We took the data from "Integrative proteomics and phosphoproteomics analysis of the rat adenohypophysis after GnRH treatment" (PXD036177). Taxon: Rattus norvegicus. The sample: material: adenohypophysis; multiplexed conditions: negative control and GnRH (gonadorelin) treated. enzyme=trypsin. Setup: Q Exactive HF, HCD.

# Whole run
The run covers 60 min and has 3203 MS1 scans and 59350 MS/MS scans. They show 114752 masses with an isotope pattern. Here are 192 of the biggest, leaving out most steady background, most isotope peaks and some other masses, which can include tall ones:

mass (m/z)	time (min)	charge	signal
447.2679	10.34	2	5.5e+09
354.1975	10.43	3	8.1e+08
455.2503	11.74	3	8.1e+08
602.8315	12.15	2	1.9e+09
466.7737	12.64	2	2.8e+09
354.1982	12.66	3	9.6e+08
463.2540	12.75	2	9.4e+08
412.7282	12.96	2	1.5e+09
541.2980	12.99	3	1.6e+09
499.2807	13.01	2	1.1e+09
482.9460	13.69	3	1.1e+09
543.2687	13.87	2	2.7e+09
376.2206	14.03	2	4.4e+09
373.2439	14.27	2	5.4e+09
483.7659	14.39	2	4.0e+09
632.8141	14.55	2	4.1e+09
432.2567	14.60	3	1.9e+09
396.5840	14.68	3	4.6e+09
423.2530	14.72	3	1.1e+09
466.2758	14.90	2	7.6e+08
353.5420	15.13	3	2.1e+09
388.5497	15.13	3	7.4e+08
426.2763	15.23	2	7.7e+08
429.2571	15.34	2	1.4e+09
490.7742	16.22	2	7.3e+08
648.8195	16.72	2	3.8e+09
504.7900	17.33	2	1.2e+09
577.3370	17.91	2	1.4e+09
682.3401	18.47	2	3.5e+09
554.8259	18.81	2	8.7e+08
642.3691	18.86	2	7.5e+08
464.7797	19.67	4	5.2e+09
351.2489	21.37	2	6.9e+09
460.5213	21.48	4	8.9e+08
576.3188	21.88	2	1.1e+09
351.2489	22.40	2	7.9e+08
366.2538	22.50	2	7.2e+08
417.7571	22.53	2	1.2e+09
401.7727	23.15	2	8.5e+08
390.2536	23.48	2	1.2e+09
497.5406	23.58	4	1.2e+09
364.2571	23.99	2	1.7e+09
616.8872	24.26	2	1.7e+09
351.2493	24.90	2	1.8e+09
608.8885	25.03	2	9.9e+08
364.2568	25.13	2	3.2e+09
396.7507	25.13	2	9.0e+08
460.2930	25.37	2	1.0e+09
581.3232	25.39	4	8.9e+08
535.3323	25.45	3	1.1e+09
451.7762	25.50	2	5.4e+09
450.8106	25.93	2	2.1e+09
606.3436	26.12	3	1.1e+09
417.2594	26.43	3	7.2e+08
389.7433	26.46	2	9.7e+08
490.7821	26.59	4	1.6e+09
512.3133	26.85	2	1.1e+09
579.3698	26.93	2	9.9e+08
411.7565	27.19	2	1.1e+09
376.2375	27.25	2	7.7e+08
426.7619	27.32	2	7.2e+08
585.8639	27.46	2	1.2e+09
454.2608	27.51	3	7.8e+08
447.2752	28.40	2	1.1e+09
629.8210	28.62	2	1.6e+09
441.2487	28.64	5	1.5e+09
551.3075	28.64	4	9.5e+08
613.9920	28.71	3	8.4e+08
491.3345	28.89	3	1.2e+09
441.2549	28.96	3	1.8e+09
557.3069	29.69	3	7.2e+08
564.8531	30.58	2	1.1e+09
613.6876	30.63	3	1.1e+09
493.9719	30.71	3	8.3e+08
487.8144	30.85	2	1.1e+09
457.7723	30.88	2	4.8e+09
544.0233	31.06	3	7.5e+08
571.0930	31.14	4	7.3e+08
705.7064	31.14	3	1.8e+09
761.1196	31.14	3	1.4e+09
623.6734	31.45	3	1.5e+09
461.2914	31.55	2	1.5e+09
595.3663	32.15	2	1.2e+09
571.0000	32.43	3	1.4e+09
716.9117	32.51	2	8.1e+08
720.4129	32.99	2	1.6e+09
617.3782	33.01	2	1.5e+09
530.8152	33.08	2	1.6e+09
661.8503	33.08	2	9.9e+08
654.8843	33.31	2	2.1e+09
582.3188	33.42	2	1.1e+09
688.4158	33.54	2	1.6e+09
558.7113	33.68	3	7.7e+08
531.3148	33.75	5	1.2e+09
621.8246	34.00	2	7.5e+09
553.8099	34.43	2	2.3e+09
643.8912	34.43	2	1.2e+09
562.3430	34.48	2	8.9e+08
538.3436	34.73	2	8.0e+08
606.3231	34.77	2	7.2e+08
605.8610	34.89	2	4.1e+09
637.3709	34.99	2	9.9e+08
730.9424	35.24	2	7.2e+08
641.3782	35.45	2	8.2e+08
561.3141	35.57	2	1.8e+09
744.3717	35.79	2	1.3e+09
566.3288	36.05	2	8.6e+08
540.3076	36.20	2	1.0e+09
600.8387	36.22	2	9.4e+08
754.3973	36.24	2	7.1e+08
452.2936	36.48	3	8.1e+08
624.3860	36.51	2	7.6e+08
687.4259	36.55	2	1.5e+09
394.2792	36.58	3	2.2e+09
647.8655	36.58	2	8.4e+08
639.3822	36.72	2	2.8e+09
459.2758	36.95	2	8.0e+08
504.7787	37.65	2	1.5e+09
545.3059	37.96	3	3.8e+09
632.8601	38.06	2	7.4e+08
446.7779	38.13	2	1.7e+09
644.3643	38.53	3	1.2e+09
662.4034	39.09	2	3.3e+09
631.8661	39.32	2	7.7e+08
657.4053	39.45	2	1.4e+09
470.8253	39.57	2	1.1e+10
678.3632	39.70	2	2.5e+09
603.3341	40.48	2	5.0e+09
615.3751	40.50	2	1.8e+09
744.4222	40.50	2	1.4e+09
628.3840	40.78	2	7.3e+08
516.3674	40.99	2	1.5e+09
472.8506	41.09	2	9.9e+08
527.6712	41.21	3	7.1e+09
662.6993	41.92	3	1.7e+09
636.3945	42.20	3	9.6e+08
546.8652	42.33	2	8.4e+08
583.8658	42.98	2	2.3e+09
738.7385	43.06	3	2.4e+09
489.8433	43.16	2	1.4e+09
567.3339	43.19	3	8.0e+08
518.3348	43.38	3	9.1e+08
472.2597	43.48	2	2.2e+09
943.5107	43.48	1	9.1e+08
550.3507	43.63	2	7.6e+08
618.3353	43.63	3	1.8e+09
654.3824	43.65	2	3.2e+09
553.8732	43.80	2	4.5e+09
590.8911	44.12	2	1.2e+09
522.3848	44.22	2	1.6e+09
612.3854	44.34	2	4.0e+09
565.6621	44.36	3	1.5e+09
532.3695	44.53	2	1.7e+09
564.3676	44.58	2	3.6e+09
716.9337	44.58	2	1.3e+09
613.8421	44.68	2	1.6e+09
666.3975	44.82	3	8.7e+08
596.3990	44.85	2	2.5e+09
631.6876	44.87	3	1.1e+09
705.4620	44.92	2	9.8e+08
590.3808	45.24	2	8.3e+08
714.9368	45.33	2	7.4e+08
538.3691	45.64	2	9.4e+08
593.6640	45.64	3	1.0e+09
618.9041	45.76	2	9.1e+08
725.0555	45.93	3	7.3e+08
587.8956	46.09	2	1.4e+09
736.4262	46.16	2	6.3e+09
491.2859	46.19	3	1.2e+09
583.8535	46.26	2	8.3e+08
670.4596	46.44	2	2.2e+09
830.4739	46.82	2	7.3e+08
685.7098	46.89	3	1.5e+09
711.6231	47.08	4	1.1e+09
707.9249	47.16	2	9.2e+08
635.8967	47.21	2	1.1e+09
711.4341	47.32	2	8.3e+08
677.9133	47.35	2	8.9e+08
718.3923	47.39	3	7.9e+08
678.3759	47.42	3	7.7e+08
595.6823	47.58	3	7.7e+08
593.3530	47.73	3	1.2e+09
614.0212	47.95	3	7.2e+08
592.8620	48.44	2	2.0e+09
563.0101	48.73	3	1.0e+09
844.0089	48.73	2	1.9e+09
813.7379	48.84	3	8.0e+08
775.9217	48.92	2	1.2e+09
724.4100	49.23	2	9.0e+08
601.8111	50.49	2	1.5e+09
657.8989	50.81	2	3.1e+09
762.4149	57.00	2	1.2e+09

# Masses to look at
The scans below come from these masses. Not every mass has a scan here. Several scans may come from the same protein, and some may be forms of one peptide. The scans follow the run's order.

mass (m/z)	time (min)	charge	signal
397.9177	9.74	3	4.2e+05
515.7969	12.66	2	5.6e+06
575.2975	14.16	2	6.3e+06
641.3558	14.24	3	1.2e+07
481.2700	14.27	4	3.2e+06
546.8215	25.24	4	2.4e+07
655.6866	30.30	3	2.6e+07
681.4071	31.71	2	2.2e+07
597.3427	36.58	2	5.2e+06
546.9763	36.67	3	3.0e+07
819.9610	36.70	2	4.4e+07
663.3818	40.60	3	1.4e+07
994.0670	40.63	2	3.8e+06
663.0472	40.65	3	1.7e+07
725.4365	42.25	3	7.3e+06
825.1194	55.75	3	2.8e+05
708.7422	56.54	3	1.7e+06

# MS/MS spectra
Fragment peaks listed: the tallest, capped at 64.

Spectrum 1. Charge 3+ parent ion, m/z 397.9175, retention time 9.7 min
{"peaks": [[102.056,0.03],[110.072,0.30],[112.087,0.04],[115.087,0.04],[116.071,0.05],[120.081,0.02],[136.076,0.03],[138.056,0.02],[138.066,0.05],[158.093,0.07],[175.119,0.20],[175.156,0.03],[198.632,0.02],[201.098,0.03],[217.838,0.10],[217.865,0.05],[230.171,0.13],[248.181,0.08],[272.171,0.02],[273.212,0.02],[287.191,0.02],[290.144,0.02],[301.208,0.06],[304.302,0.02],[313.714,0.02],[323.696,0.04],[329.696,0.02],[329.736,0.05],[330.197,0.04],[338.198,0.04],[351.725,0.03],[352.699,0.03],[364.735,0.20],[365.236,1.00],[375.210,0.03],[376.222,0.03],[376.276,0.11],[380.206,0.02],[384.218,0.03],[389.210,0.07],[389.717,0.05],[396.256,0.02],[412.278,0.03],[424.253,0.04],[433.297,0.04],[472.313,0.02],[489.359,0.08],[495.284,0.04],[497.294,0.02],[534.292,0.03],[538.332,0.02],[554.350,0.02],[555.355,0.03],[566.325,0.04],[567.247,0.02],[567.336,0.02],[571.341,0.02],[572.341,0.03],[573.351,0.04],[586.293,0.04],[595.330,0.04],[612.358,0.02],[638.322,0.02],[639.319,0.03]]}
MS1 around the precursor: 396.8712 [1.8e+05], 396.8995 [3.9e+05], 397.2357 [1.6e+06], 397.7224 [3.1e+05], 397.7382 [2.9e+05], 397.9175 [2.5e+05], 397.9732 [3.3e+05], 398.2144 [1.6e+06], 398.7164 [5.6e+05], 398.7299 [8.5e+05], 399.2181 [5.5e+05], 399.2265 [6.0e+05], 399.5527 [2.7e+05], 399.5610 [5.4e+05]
Matches:
* (+229.16)-AHGAHLK(+229.16) [95%]
Fragment ions: imm(H) (110.072); intact tag (230.171); y1+ (376.276); y2+ (489.359); b1+ (301.208); b4+ (566.325); b3+ (495.284); a4+ (538.332); a1+ (273.212); y3++ (313.714)

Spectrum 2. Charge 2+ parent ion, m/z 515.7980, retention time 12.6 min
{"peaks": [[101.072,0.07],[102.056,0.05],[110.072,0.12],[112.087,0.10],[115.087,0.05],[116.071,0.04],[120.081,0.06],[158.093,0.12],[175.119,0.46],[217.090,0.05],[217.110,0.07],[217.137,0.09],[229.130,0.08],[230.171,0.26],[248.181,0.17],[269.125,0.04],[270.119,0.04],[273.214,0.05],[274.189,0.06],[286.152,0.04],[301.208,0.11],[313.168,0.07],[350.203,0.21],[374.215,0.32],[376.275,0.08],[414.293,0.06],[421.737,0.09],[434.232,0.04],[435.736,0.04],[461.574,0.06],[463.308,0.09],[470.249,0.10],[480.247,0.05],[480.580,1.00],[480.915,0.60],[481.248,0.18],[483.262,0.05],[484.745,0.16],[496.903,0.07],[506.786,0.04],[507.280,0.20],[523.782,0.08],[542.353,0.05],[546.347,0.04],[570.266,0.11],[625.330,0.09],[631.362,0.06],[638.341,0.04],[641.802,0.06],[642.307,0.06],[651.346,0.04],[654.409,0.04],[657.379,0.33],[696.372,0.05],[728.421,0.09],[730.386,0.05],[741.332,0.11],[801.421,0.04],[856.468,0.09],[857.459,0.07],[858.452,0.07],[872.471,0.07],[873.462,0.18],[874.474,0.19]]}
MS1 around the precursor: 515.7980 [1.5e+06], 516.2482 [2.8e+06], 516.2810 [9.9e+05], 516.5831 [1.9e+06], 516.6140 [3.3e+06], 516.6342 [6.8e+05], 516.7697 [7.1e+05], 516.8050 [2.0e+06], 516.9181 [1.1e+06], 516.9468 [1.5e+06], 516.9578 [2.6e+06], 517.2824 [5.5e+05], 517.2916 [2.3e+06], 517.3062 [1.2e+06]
Matches:
* (+229.16)-ALQDAQR [70%]
Fragment ions: y1+ (175.119); b4+ (657.379); y3+ (374.215); intact tag (230.171); prec-NH3++ (507.280); y1-NH3+ (158.093); b1+ (301.208); imm(R-NH3) (112.087); b5+ (728.421); b6+ (856.468); imm(Q) (101.072); b2+ (414.293); y6+ (730.386); b3+ (542.353); a1+ (273.214); prec-H2O++ (506.786); y2-NH3+ (286.152)

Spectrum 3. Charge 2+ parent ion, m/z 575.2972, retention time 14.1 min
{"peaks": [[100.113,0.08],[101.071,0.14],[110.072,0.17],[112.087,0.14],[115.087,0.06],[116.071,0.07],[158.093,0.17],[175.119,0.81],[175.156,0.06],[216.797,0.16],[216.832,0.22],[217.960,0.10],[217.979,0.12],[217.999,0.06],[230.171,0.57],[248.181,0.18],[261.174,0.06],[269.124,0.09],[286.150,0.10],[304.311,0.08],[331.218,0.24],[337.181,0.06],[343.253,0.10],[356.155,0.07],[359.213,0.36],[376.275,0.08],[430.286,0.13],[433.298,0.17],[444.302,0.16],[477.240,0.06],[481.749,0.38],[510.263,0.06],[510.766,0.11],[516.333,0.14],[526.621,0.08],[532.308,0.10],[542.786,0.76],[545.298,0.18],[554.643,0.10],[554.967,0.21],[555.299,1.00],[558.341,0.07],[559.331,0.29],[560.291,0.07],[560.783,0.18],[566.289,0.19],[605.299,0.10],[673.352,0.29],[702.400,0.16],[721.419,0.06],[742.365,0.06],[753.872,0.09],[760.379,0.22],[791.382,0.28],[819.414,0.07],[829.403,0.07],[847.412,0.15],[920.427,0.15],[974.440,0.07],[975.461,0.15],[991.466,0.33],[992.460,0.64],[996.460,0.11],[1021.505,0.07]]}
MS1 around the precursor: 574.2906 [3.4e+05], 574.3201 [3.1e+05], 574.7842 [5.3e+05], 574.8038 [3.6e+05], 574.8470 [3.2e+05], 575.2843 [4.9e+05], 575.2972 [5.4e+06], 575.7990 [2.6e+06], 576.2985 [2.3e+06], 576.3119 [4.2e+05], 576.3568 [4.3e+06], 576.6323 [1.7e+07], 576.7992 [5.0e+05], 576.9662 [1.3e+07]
Matches:
* (+229.16)-EWQSSQR [99%]
Fragment ions: y1+ (175.119); intact tag (230.171); b1+ (359.213); b3+ (673.352); y6+ (791.382); a1+ (331.218); b4+ (760.379); prec-H2O++ (566.289); b2+ (545.298); y1-NH3+ (158.093); b6+ (975.461); b5+ (847.412); imm(R-NH3) (112.087); imm(Q) (101.071); y2-NH3+ (286.150); y5+ (605.299); a5+ (819.414); b5-H2O+ (829.403); b4-H2O+ (742.365); y4+ (477.240)

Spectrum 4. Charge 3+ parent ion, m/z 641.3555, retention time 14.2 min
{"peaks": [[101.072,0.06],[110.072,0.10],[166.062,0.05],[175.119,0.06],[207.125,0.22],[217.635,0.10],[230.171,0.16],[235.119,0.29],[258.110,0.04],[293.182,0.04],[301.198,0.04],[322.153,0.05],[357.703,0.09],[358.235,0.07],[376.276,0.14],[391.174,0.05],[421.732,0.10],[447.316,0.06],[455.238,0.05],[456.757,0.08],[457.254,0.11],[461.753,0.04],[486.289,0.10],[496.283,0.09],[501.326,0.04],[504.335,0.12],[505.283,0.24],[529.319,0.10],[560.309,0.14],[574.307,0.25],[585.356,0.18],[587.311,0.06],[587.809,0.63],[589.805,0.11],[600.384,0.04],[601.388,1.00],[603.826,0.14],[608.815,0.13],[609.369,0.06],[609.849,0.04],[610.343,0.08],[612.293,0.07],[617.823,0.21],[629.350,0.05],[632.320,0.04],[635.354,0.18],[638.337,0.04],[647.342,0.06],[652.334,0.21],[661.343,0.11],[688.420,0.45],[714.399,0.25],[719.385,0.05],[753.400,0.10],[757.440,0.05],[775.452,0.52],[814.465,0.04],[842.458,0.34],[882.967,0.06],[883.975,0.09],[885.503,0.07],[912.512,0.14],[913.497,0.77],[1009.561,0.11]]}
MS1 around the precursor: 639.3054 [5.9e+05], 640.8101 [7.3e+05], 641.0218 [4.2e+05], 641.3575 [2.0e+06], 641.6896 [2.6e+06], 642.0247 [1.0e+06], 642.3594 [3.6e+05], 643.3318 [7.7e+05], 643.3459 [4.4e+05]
Matches:
* (+229.16)-QQVEQAPHSSPGAK(+229.16) [99%]
Fragment ions: y4+ (601.388); b6+ (913.497); y6+ (775.452); y5+ (688.420); b5+ (842.458); internal PH (235.119); b8++ (574.307); b4+ (714.399); y8++ (505.283); internal PH-CO (207.125); b10-H2O++ (652.334); b9++ (617.823); prec-H2O+++ (635.354); b3+ (585.356); intact tag (230.171); y7+ (912.512); y1+ (376.276); b9-H2O++ (608.815); y3+ (504.335); b10++ (661.343); y8+ (1009.561); b2+ (486.289); imm(H) (110.072); y8-H2O++ (496.283); y7++ (456.757); a6+ (885.503); y2+ (447.316); imm(Q) (101.072); y6-H2O+ (757.440); internal PHS (322.153); internal EQ (258.110); y4++ (301.198); a5+ (814.465)

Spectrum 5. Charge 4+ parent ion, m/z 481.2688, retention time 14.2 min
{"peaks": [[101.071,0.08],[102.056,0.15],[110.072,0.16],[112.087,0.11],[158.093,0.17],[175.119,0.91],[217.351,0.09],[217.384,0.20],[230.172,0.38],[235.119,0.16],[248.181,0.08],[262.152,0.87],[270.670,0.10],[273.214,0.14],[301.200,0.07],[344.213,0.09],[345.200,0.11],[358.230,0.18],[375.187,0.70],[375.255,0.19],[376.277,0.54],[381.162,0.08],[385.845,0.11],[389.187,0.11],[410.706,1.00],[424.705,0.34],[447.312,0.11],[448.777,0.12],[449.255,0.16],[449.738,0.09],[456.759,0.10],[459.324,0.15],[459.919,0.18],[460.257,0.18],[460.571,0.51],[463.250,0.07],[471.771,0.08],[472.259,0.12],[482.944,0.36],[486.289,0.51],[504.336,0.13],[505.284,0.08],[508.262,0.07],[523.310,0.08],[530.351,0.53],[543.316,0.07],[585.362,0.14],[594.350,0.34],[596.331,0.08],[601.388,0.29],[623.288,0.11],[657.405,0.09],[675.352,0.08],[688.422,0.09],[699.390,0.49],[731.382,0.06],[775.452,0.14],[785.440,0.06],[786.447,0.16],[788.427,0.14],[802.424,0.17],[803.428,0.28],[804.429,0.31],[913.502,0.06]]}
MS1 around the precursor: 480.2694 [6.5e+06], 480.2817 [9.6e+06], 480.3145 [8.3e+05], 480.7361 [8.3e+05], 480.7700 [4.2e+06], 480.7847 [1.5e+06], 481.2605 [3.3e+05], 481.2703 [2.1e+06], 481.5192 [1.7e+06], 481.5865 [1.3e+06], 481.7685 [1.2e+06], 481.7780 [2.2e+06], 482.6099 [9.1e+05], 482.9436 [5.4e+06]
Same neutral mass as scan 4, at another charge and at about the same time. Shared peaks include that scan's y2+, y3+, y4+, y4++, y5+, y6+, y7++ and y8++.
Matches:
* (+229.16)-QQVEQAPHSSPGAK(+229.16) [99%]
Fragment ions: y1+ (376.277); b2+ (486.289); intact tag (230.172); y4+ (601.388); b1+ (358.230); imm(H) (110.072); imm(E) (102.056); b3+ (585.362); y6+ (775.452); y3+ (504.336); y2+ (447.312); y7++ (456.759); y5+ (688.422); y8++ (505.284); imm(Q) (101.071); y4++ (301.200); b6+ (913.502)

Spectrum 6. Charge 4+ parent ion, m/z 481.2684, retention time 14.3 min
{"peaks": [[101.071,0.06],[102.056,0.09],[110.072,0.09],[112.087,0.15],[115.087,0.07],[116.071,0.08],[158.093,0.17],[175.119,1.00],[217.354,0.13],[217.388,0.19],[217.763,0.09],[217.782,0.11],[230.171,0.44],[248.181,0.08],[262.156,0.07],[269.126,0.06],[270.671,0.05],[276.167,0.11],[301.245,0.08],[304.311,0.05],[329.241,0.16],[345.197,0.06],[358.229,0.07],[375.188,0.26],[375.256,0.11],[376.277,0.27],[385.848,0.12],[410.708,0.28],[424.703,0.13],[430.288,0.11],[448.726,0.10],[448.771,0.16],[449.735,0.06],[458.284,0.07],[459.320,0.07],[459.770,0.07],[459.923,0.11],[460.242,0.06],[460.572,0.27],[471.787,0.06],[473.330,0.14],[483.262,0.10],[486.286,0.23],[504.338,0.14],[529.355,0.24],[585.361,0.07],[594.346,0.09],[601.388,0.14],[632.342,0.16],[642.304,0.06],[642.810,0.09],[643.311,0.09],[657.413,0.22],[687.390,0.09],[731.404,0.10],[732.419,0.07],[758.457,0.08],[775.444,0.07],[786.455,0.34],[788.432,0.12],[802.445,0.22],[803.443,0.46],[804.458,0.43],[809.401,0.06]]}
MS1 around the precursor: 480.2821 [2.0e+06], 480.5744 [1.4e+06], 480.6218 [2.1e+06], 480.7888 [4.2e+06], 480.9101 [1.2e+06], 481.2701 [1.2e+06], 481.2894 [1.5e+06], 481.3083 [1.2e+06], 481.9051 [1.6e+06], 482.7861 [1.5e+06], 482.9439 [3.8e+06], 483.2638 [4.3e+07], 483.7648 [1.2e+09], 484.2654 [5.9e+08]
Same neutral mass as scan 4, at another charge and at about the same time. Shared peaks include scan 4's b2+, b3+, y1+, y3+, y4+ and y6+.
Matches:
* (+229.16)-QQVEQAPHSSPGAK(+229.16) [90%]
Fragment ions: intact tag (230.171); y1+ (376.277); b2+ (486.286); y4+ (601.388); y3+ (504.338); y2-NH3+ (430.288); imm(H) (110.072); imm(E) (102.056); y6+ (775.444); b3+ (585.361); b1+ (358.229); a2+ (458.284); imm(Q) (101.071)

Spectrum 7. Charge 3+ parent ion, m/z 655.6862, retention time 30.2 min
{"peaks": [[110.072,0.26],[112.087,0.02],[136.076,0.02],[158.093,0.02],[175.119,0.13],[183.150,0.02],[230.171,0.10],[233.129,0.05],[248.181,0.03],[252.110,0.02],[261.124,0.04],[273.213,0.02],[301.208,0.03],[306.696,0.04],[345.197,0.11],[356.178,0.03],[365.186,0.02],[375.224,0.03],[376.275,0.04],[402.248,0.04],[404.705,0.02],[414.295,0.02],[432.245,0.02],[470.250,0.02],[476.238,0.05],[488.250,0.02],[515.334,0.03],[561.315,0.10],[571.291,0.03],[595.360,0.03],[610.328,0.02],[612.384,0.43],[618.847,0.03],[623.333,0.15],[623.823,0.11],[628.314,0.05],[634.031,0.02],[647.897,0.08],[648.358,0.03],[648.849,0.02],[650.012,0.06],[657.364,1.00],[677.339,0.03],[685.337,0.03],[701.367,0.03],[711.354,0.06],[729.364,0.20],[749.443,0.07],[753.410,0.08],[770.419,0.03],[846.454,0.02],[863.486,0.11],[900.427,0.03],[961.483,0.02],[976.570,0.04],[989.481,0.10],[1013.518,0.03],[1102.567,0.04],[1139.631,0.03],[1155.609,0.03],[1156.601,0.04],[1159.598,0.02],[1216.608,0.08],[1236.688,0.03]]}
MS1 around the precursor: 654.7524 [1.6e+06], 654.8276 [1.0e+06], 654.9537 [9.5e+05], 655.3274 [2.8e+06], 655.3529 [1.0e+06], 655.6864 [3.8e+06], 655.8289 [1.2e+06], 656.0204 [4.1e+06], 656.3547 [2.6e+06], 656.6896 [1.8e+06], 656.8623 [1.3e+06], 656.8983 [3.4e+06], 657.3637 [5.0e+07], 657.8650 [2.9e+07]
Matches:
* (+229.16)-DPEGTPYINHPIGVAR [99%]
Fragment ions: y6+ (612.384); imm(H) (110.072); b5+ (729.364); y1+ (175.119); y8+ (863.486); b1+ (345.197); b7+ (989.481); intact tag (230.171); b9+ (1216.608); y7+ (749.443); b5-H2O+ (711.354); prec-NH3+++ (650.012); internal PY-CO (233.129); b4+ (628.314); y4+ (402.248); b8+ (1102.567); y9+ (976.570); y6++ (306.696); internal PY (261.124); a5+ (701.367); b3+ (571.291); y7++ (375.224); y11++ (618.847); y11+ (1236.688); y5+ (515.334); y10+ (1139.631); b10++ (677.339); y6-NH3+ (595.360); a7+ (961.483); imm(Y) (136.076); internal PYIN (488.250); internal NH (252.110); y11-NH3++ (610.328); y1-NH3+ (158.093); y8-NH3+ (846.454); y8++ (432.245); imm(R-NH3) (112.087)

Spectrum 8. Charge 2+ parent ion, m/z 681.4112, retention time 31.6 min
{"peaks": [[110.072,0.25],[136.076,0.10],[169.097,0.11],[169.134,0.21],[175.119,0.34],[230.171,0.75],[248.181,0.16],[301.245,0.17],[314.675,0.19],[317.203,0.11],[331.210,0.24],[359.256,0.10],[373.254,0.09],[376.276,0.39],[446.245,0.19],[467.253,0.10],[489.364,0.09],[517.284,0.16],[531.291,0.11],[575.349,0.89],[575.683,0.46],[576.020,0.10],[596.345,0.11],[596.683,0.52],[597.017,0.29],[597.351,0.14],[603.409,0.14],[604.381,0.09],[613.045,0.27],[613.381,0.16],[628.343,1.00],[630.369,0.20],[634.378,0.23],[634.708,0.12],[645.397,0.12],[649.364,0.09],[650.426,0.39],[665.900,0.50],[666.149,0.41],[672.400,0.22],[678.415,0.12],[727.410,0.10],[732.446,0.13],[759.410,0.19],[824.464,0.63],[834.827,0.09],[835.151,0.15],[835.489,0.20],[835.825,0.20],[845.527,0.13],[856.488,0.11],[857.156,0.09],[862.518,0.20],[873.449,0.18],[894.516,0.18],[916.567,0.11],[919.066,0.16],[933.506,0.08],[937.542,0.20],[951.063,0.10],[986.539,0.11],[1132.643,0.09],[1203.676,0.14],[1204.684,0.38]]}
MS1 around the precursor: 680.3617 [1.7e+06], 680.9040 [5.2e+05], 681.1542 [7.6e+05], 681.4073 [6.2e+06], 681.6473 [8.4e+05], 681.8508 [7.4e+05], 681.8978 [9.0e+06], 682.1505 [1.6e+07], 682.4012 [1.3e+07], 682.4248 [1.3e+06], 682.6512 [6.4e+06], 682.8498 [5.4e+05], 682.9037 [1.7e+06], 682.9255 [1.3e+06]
Matches:
* (+229.16)-SEALENIK(+229.16) [90%]
Fragment ions: intact tag (230.171); y1+ (376.276); prec-H2O++ (672.400); b4+ (630.369); b2+ (446.245); b5+ (759.410); b6+ (873.449); b3+ (517.284); y3+ (603.409); y5+ (845.527); y4+ (732.446); b1+ (317.203); y6+ (916.567); b7+ (986.539); y2+ (489.364)
Looks chimeric with: (+229.16)-ASK(+229.16)PM(+15.99)K(+229.16)PAASDLPVPAEGVR (4+, m/z 681.90): y1+ (175.119); y3+ (331.210); y5+ (531.291); y6+ (628.343); y7+ (727.410); y8+ (824.464); y9+ (937.542)

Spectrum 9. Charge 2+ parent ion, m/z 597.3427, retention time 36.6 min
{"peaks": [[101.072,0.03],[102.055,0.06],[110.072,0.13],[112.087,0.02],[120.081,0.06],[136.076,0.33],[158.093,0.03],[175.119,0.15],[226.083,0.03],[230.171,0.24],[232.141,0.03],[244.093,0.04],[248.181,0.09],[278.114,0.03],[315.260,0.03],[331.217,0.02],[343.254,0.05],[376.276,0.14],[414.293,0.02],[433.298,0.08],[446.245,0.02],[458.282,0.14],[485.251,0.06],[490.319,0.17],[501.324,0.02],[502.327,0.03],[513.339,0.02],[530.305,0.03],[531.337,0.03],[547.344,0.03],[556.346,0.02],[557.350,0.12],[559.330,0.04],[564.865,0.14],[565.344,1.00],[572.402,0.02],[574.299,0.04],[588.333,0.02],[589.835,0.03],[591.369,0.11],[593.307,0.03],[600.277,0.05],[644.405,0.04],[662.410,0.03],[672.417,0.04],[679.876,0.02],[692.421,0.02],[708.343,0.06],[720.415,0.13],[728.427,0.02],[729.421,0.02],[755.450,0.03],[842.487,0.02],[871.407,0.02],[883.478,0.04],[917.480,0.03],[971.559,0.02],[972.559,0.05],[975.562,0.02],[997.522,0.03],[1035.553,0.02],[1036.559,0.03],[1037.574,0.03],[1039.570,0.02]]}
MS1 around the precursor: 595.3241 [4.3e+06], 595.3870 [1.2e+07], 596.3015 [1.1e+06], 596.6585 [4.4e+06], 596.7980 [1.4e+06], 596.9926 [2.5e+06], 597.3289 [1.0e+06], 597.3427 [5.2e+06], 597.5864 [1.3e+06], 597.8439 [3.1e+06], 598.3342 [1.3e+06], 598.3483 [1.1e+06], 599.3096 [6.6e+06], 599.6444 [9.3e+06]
Matches:
* (+229.16)-SEILM(+15.99)SLR [90%]
Fragment ions: prec-CH4SO++ (565.344); intact tag (230.171); y1+ (175.119); imm(E) (102.055); b4+ (672.417); b3+ (559.330); y1-NH3+ (158.093); a3+ (531.337); b5-CH4SO+ (755.450); prec-H2O++ (588.333); imm(R-NH3) (112.087); b2+ (446.245); b6-CH4SO+ (842.487)

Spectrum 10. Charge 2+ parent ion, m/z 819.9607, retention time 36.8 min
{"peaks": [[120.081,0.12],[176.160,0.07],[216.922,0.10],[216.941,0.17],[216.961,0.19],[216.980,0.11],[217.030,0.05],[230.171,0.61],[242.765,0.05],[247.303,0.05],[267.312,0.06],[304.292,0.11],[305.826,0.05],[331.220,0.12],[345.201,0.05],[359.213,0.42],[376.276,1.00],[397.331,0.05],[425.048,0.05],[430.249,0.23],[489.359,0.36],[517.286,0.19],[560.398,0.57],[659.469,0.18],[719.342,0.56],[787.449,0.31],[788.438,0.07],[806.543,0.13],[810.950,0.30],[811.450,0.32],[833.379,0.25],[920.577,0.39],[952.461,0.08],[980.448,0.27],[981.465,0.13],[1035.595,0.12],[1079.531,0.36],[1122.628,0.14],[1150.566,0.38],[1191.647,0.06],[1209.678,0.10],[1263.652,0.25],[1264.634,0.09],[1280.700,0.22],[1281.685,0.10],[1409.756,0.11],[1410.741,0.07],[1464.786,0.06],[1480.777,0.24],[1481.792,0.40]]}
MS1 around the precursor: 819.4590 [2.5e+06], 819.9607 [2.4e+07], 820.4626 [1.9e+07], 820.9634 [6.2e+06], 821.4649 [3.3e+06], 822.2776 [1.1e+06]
Matches:
* (+229.16)-EASSDNFVAIK(+229.16) [99%]
Fragment ions: y1+ (376.276); intact tag (230.171); y3+ (560.398); b5+ (719.342); b1+ (359.213); y6+ (920.577); b9+ (1150.566); y2+ (489.359); b8+ (1079.531); prec-NH3++ (811.450); prec-H2O++ (810.950); b7+ (980.448); b6+ (833.379); b10+ (1263.652); b2+ (430.249); y10+ (1280.700); b3+ (517.286); y4+ (659.469); y8+ (1122.628); y5+ (806.543); y7+ (1035.595); a1+ (331.220); imm(F) (120.081); y9+ (1209.678); a7+ (952.461); y9-H2O+ (1191.647)

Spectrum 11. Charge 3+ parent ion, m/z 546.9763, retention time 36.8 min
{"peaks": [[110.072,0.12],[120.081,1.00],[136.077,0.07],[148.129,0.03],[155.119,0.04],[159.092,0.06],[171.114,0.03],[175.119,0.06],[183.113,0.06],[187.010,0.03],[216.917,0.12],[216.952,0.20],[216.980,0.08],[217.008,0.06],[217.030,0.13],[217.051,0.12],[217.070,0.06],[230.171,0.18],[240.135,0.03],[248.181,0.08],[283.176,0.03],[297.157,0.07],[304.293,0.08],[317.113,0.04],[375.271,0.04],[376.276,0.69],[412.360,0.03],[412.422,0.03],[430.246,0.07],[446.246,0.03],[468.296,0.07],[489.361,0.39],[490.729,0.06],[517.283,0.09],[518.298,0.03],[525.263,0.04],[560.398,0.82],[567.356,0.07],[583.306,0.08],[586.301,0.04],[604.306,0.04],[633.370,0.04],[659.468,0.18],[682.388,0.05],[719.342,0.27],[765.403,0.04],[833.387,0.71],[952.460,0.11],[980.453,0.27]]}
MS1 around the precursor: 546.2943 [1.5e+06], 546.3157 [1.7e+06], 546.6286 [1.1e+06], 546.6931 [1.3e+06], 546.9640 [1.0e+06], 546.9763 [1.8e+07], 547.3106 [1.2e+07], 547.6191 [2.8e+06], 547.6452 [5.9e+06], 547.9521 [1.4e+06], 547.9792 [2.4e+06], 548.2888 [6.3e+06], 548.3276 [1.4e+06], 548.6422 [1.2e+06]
Same neutral mass as scan 10, at another charge and at about the same time. Recurring here: that scan's b3+, b5+, b6+, b7+, y1+, y2+, y3+ and y4+.
Matches:
* (+229.16)-EASSDNFVAIK(+229.16) [99%]
Fragment ions: imm(F) (120.081); y3+ (560.398); b6+ (833.387); y1+ (376.276); y2+ (489.361); b7+ (980.453); b5+ (719.342); y4+ (659.468); intact tag (230.171); a7+ (952.460); b3+ (517.283); b2+ (430.246); b4-H2O+ (586.301); internal VA (171.114)

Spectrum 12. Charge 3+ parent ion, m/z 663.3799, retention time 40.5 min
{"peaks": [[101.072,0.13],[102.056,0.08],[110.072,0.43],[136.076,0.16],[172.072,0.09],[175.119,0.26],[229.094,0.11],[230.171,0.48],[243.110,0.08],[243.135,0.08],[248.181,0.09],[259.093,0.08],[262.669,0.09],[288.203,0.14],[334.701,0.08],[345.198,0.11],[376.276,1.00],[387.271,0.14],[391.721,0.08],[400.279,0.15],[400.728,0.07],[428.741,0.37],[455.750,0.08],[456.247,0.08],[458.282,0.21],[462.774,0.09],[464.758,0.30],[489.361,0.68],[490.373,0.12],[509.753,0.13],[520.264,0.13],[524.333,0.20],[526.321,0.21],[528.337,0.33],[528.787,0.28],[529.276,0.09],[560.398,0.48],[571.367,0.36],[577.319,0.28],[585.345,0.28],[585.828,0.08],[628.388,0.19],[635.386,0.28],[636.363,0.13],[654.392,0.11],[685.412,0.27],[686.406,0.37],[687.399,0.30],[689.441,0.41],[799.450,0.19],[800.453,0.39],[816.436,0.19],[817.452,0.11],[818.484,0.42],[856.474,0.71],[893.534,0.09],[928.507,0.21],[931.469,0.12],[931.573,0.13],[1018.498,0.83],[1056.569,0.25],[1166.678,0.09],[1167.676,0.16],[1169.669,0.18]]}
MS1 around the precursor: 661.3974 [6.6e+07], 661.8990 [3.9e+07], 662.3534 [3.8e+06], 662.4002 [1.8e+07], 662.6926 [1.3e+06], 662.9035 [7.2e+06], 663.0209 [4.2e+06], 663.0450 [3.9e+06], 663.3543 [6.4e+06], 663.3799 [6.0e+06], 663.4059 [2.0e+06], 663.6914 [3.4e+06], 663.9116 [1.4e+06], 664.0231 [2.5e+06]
Matches:
* (+229.16)-GLQGTNQQLEEALK(+229.16) picked at isotope +1 [99%]
Fragment ions: y1+ (376.276); y2+ (489.361); y3+ (560.398); intact tag (230.171); y5+ (818.484); y4+ (689.441); b6+ (800.453); b5+ (686.406); b3+ (528.337); b8+ (1056.569); b7+ (928.507); b2+ (400.279); imm(Q) (101.072); y6+ (931.573); y8-NH3++ (585.828); imm(E) (102.056)

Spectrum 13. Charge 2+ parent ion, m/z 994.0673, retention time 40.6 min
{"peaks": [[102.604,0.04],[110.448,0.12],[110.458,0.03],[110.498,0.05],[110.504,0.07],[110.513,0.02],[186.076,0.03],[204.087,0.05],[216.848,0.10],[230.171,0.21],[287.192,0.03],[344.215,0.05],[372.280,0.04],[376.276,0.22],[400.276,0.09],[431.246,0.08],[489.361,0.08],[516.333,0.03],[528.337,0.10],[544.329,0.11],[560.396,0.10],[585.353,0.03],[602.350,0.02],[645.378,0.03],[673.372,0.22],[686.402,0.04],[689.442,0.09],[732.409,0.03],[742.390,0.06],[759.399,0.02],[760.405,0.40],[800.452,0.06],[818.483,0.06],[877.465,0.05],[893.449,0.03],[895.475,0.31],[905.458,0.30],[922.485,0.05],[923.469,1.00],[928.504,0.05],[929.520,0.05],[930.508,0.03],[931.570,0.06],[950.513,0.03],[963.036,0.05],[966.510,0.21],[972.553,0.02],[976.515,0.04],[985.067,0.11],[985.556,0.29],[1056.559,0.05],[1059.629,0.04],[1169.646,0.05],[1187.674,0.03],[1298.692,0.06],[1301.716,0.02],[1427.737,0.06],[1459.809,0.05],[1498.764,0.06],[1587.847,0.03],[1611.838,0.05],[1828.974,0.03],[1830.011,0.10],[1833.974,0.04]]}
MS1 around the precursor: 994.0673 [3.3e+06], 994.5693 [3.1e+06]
Matches:
* (+229.16)-GLQGTNQQLEEALK(+229.16) [99%]
Fragment ions: prec-NH3++ (985.556); y1+ (376.276); intact tag (230.171); prec-H2O++ (985.067); y3+ (560.396); b3+ (528.337); b2+ (400.276); y4+ (689.442); y2+ (489.361); b10+ (1298.692); y6+ (931.570); y5+ (818.483); b11+ (1427.737); b12+ (1498.764); b6+ (800.452); y11+ (1459.809); b8+ (1056.559); b9+ (1169.646); b13+ (1611.838); b7+ (928.504); b5+ (686.402); a2+ (372.280); y7+ (1059.629); b4+ (585.353); b1+ (287.192); y12+ (1587.847); y8+ (1187.674); y9+ (1301.716)

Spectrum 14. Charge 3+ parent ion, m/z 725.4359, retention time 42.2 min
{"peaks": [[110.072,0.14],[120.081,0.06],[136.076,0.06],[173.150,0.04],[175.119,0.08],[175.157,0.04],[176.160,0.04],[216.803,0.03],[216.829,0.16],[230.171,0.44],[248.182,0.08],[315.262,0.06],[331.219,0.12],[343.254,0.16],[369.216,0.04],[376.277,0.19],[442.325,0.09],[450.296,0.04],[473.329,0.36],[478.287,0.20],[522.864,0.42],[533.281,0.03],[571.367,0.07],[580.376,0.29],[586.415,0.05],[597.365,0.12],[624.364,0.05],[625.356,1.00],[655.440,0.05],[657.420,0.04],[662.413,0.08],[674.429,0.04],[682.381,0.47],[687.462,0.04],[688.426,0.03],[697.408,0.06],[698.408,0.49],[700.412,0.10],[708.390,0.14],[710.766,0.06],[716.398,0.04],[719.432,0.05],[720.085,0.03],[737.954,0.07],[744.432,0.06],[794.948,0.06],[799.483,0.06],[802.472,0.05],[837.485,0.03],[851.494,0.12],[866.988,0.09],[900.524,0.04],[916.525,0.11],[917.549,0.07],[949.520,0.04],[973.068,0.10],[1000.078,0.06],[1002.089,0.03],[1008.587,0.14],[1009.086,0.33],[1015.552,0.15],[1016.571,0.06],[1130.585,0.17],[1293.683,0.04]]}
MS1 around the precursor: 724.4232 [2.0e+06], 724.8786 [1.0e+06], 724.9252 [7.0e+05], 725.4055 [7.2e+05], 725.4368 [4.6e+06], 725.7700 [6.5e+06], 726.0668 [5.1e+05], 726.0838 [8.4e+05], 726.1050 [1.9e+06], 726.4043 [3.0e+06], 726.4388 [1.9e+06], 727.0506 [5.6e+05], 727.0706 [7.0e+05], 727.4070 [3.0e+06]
Matches:
* (+229.16)-LVEEVTDDK(+229.16)TLPK(+229.16) [99%]
Fragment ions: intact tag (230.171); y5++ (522.864); y2+ (473.329); y6++ (580.376); y1+ (376.277); b8+ (1130.585); b1+ (343.254); b7+ (1015.552); b11++ (851.494); y12++ (916.525); b4+ (700.412); y11++ (866.988); b2+ (442.325); b3+ (571.367); y9++ (737.954); a1+ (315.262); b9++ (744.432); b10++ (794.948); b5+ (799.483); prec-H2O+++ (719.432); y3+ (586.415); y10++ (802.472); b6+ (900.524); y4+ (687.462); y8++ (688.426)

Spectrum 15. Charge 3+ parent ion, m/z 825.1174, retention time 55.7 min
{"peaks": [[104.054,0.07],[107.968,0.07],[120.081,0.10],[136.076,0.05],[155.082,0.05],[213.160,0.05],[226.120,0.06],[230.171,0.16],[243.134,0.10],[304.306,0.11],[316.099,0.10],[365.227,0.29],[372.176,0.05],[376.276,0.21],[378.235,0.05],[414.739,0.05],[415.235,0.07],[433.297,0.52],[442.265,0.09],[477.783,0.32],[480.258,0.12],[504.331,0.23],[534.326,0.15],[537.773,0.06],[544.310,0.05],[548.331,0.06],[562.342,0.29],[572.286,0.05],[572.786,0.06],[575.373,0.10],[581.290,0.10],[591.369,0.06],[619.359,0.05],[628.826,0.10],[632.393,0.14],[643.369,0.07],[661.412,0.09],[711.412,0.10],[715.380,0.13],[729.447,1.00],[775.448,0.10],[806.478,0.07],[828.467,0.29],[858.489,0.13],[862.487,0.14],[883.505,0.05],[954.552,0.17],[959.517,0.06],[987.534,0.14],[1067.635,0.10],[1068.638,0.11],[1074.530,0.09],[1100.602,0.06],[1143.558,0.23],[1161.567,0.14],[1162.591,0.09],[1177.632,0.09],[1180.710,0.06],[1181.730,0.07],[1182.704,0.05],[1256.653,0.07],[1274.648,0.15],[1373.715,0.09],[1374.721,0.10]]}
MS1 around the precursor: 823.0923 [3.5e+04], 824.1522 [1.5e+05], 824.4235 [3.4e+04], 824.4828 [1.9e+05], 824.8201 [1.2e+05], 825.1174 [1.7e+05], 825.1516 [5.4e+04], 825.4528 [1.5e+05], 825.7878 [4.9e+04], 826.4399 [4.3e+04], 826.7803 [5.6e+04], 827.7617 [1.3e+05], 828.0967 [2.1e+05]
Matches:
* (+229.16)-DLQEIMDSLVLEEPGAAGK(+229.16) [99%]
Fragment ions: y6+ (729.447); y2+ (433.297); y6++ (365.227); b5+ (828.467); y3+ (504.331); b8-H2O+ (1143.558); y1+ (376.276); intact tag (230.171); b9+ (1274.648); y5+ (632.393); y8+ (987.534); b8+ (1161.567); b4+ (715.380); y7+ (858.489); y4+ (575.373); b10+ iso1 (1374.721); internal EI (243.134); b10+ (1373.715); b7+ (1074.530); imm(M) (104.054); b9-H2O+ (1256.653); b6+ (959.517); y9+ (1100.602); internal PGA (226.120); internal PG (155.082); internal LV (213.160); internal LEE (372.176)
Looks chimeric with: (+229.16)-LQNGLQALLISDLSNVEGK(+229.16) (3+, m/z 824.15): y3+ (562.342); y4+ (661.412); y5+ (775.448); y6+ (862.487); b7+ (954.552); b8+ (1067.635); y9+ (1177.632)

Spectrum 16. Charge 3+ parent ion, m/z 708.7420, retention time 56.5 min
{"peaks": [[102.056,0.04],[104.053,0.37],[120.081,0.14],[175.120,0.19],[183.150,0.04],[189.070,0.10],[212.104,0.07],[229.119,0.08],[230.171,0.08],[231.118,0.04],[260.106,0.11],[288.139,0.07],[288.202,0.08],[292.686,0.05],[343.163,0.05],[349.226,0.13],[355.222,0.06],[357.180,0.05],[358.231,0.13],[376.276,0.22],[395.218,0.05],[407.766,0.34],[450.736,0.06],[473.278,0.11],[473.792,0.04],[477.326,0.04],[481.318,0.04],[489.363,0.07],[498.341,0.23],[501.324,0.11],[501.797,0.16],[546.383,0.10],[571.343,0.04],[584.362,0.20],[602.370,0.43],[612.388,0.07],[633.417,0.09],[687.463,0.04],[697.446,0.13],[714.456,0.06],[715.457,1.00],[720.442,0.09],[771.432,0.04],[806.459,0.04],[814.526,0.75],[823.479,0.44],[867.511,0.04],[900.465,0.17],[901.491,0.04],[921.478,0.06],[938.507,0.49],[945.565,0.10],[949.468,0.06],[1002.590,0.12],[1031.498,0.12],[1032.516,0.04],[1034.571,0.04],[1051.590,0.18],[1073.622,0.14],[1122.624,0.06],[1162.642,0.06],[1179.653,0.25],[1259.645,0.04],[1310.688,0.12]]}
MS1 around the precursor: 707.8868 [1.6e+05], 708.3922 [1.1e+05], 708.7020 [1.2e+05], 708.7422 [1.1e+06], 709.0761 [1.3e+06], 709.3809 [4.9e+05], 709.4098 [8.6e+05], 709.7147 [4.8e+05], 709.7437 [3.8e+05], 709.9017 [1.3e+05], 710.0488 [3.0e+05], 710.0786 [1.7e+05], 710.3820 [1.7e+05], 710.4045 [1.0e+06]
Matches:
* (+229.16)-SALTLVMGALDNPNPILR [99%]
Fragment ions: b5+ (715.457); b6+ (814.526); y8+ (938.507); y7+ (823.479); b4+ (602.370); imm(M) (104.053); y11+ (1179.653); y4+ (498.341); b4-H2O+ (584.362); y1+ (175.120); y9+ (1051.590); b9+ (1073.622); b5-H2O+ (697.446); b8+ (1002.590); y12+ (1310.688); internal MGA (260.106); b3+ (501.324); internal MG (189.070); b7+ (945.565); intact tag (230.171); internal LD (229.119); y2+ (288.202); internal NP (212.104); y5+ (612.388); internal VMG (288.139); y10+ (1122.624); y8-NH3+ (921.478); y6++ (355.222); internal GALD (357.180); internal LDN (343.163); y9-NH3+ (1034.571); y4-NH3+ (481.318); y7-NH3+ (806.459); a5+ (687.463); internal VM (231.118)
Looks chimeric with: (+229.16)-NVQAEEMVEFSSGLK(+229.16) (3+, m/z 709.38): y1+ (376.276); y2+ (489.363); y3+ (546.383); b3+ (571.343); y4+ (633.417); y5+ (720.442); y6+ (867.511); b6+ (900.465); b7+ (1031.498)

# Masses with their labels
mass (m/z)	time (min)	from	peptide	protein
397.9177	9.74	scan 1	(+229.16)-AHGAHLK(+229.16)	Heatr5b
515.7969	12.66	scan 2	(+229.16)-ALQDAQR (uncertain)	Eea1, if the peptide is right
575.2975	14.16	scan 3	(+229.16)-EWQSSQR	Eea1
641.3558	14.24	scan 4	(+229.16)-QQVEQAPHSSPGAK(+229.16)	Hddc3
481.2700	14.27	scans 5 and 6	(+229.16)-QQVEQAPHSSPGAK(+229.16)	Hddc3
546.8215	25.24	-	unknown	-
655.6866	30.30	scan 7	(+229.16)-DPEGTPYINHPIGVAR	Hddc3
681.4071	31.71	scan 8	(+229.16)-SEALENIK(+229.16)	Eea1
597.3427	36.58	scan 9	(+229.16)-SEILM(+15.99)SLR	Heatr5b
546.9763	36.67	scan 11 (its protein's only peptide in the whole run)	(+229.16)-EASSDNFVAIK(+229.16)	Ubxn4 (rests on one peptide)
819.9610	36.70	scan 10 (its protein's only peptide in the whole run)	(+229.16)-EASSDNFVAIK(+229.16)	Ubxn4 (rests on one peptide)
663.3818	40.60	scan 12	(+229.16)-GLQGTNQQLEEALK(+229.16) picked at isotope +1	Hddc3
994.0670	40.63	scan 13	(+229.16)-GLQGTNQQLEEALK(+229.16)	Hddc3
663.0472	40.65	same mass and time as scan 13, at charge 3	(+229.16)-GLQGTNQQLEEALK(+229.16)	Hddc3
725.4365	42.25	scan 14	(+229.16)-LVEEVTDDK(+229.16)TLPK(+229.16)	Hddc3
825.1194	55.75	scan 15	(+229.16)-DLQEIMDSLVLEEPGAAGK(+229.16)	Phldb1
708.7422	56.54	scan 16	(+229.16)-SALTLVMGALDNPNPILR	Heatr5b

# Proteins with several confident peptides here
- Scans 1, 9 and 16: 3 peptides of HEAT repeat containing 5B (Heatr5b, A0ABK0LGW6). These scans cover residues 162-169, 665-671 and 860-877 of its 2078 residues.
- Scans 3 and 8: 2 peptides of Early endosome antigen 1 (Eea1, A0A8I6AIN6). These scans cover residues 939-946 and 1403-1409 of its 1558 residues. Scan 2 may belong here too.
- Scans 4, 5, 6, 7, 12, 13 and 14: 4 peptides of Guanosine-3',5'-bis(diphosphate) 3'-pyrophosphohydrolase MESH1 (Hddc3, A6JCA5). These scans cover residues 26-41, 85-97, 103-116 and 156-169 of its 179 residues.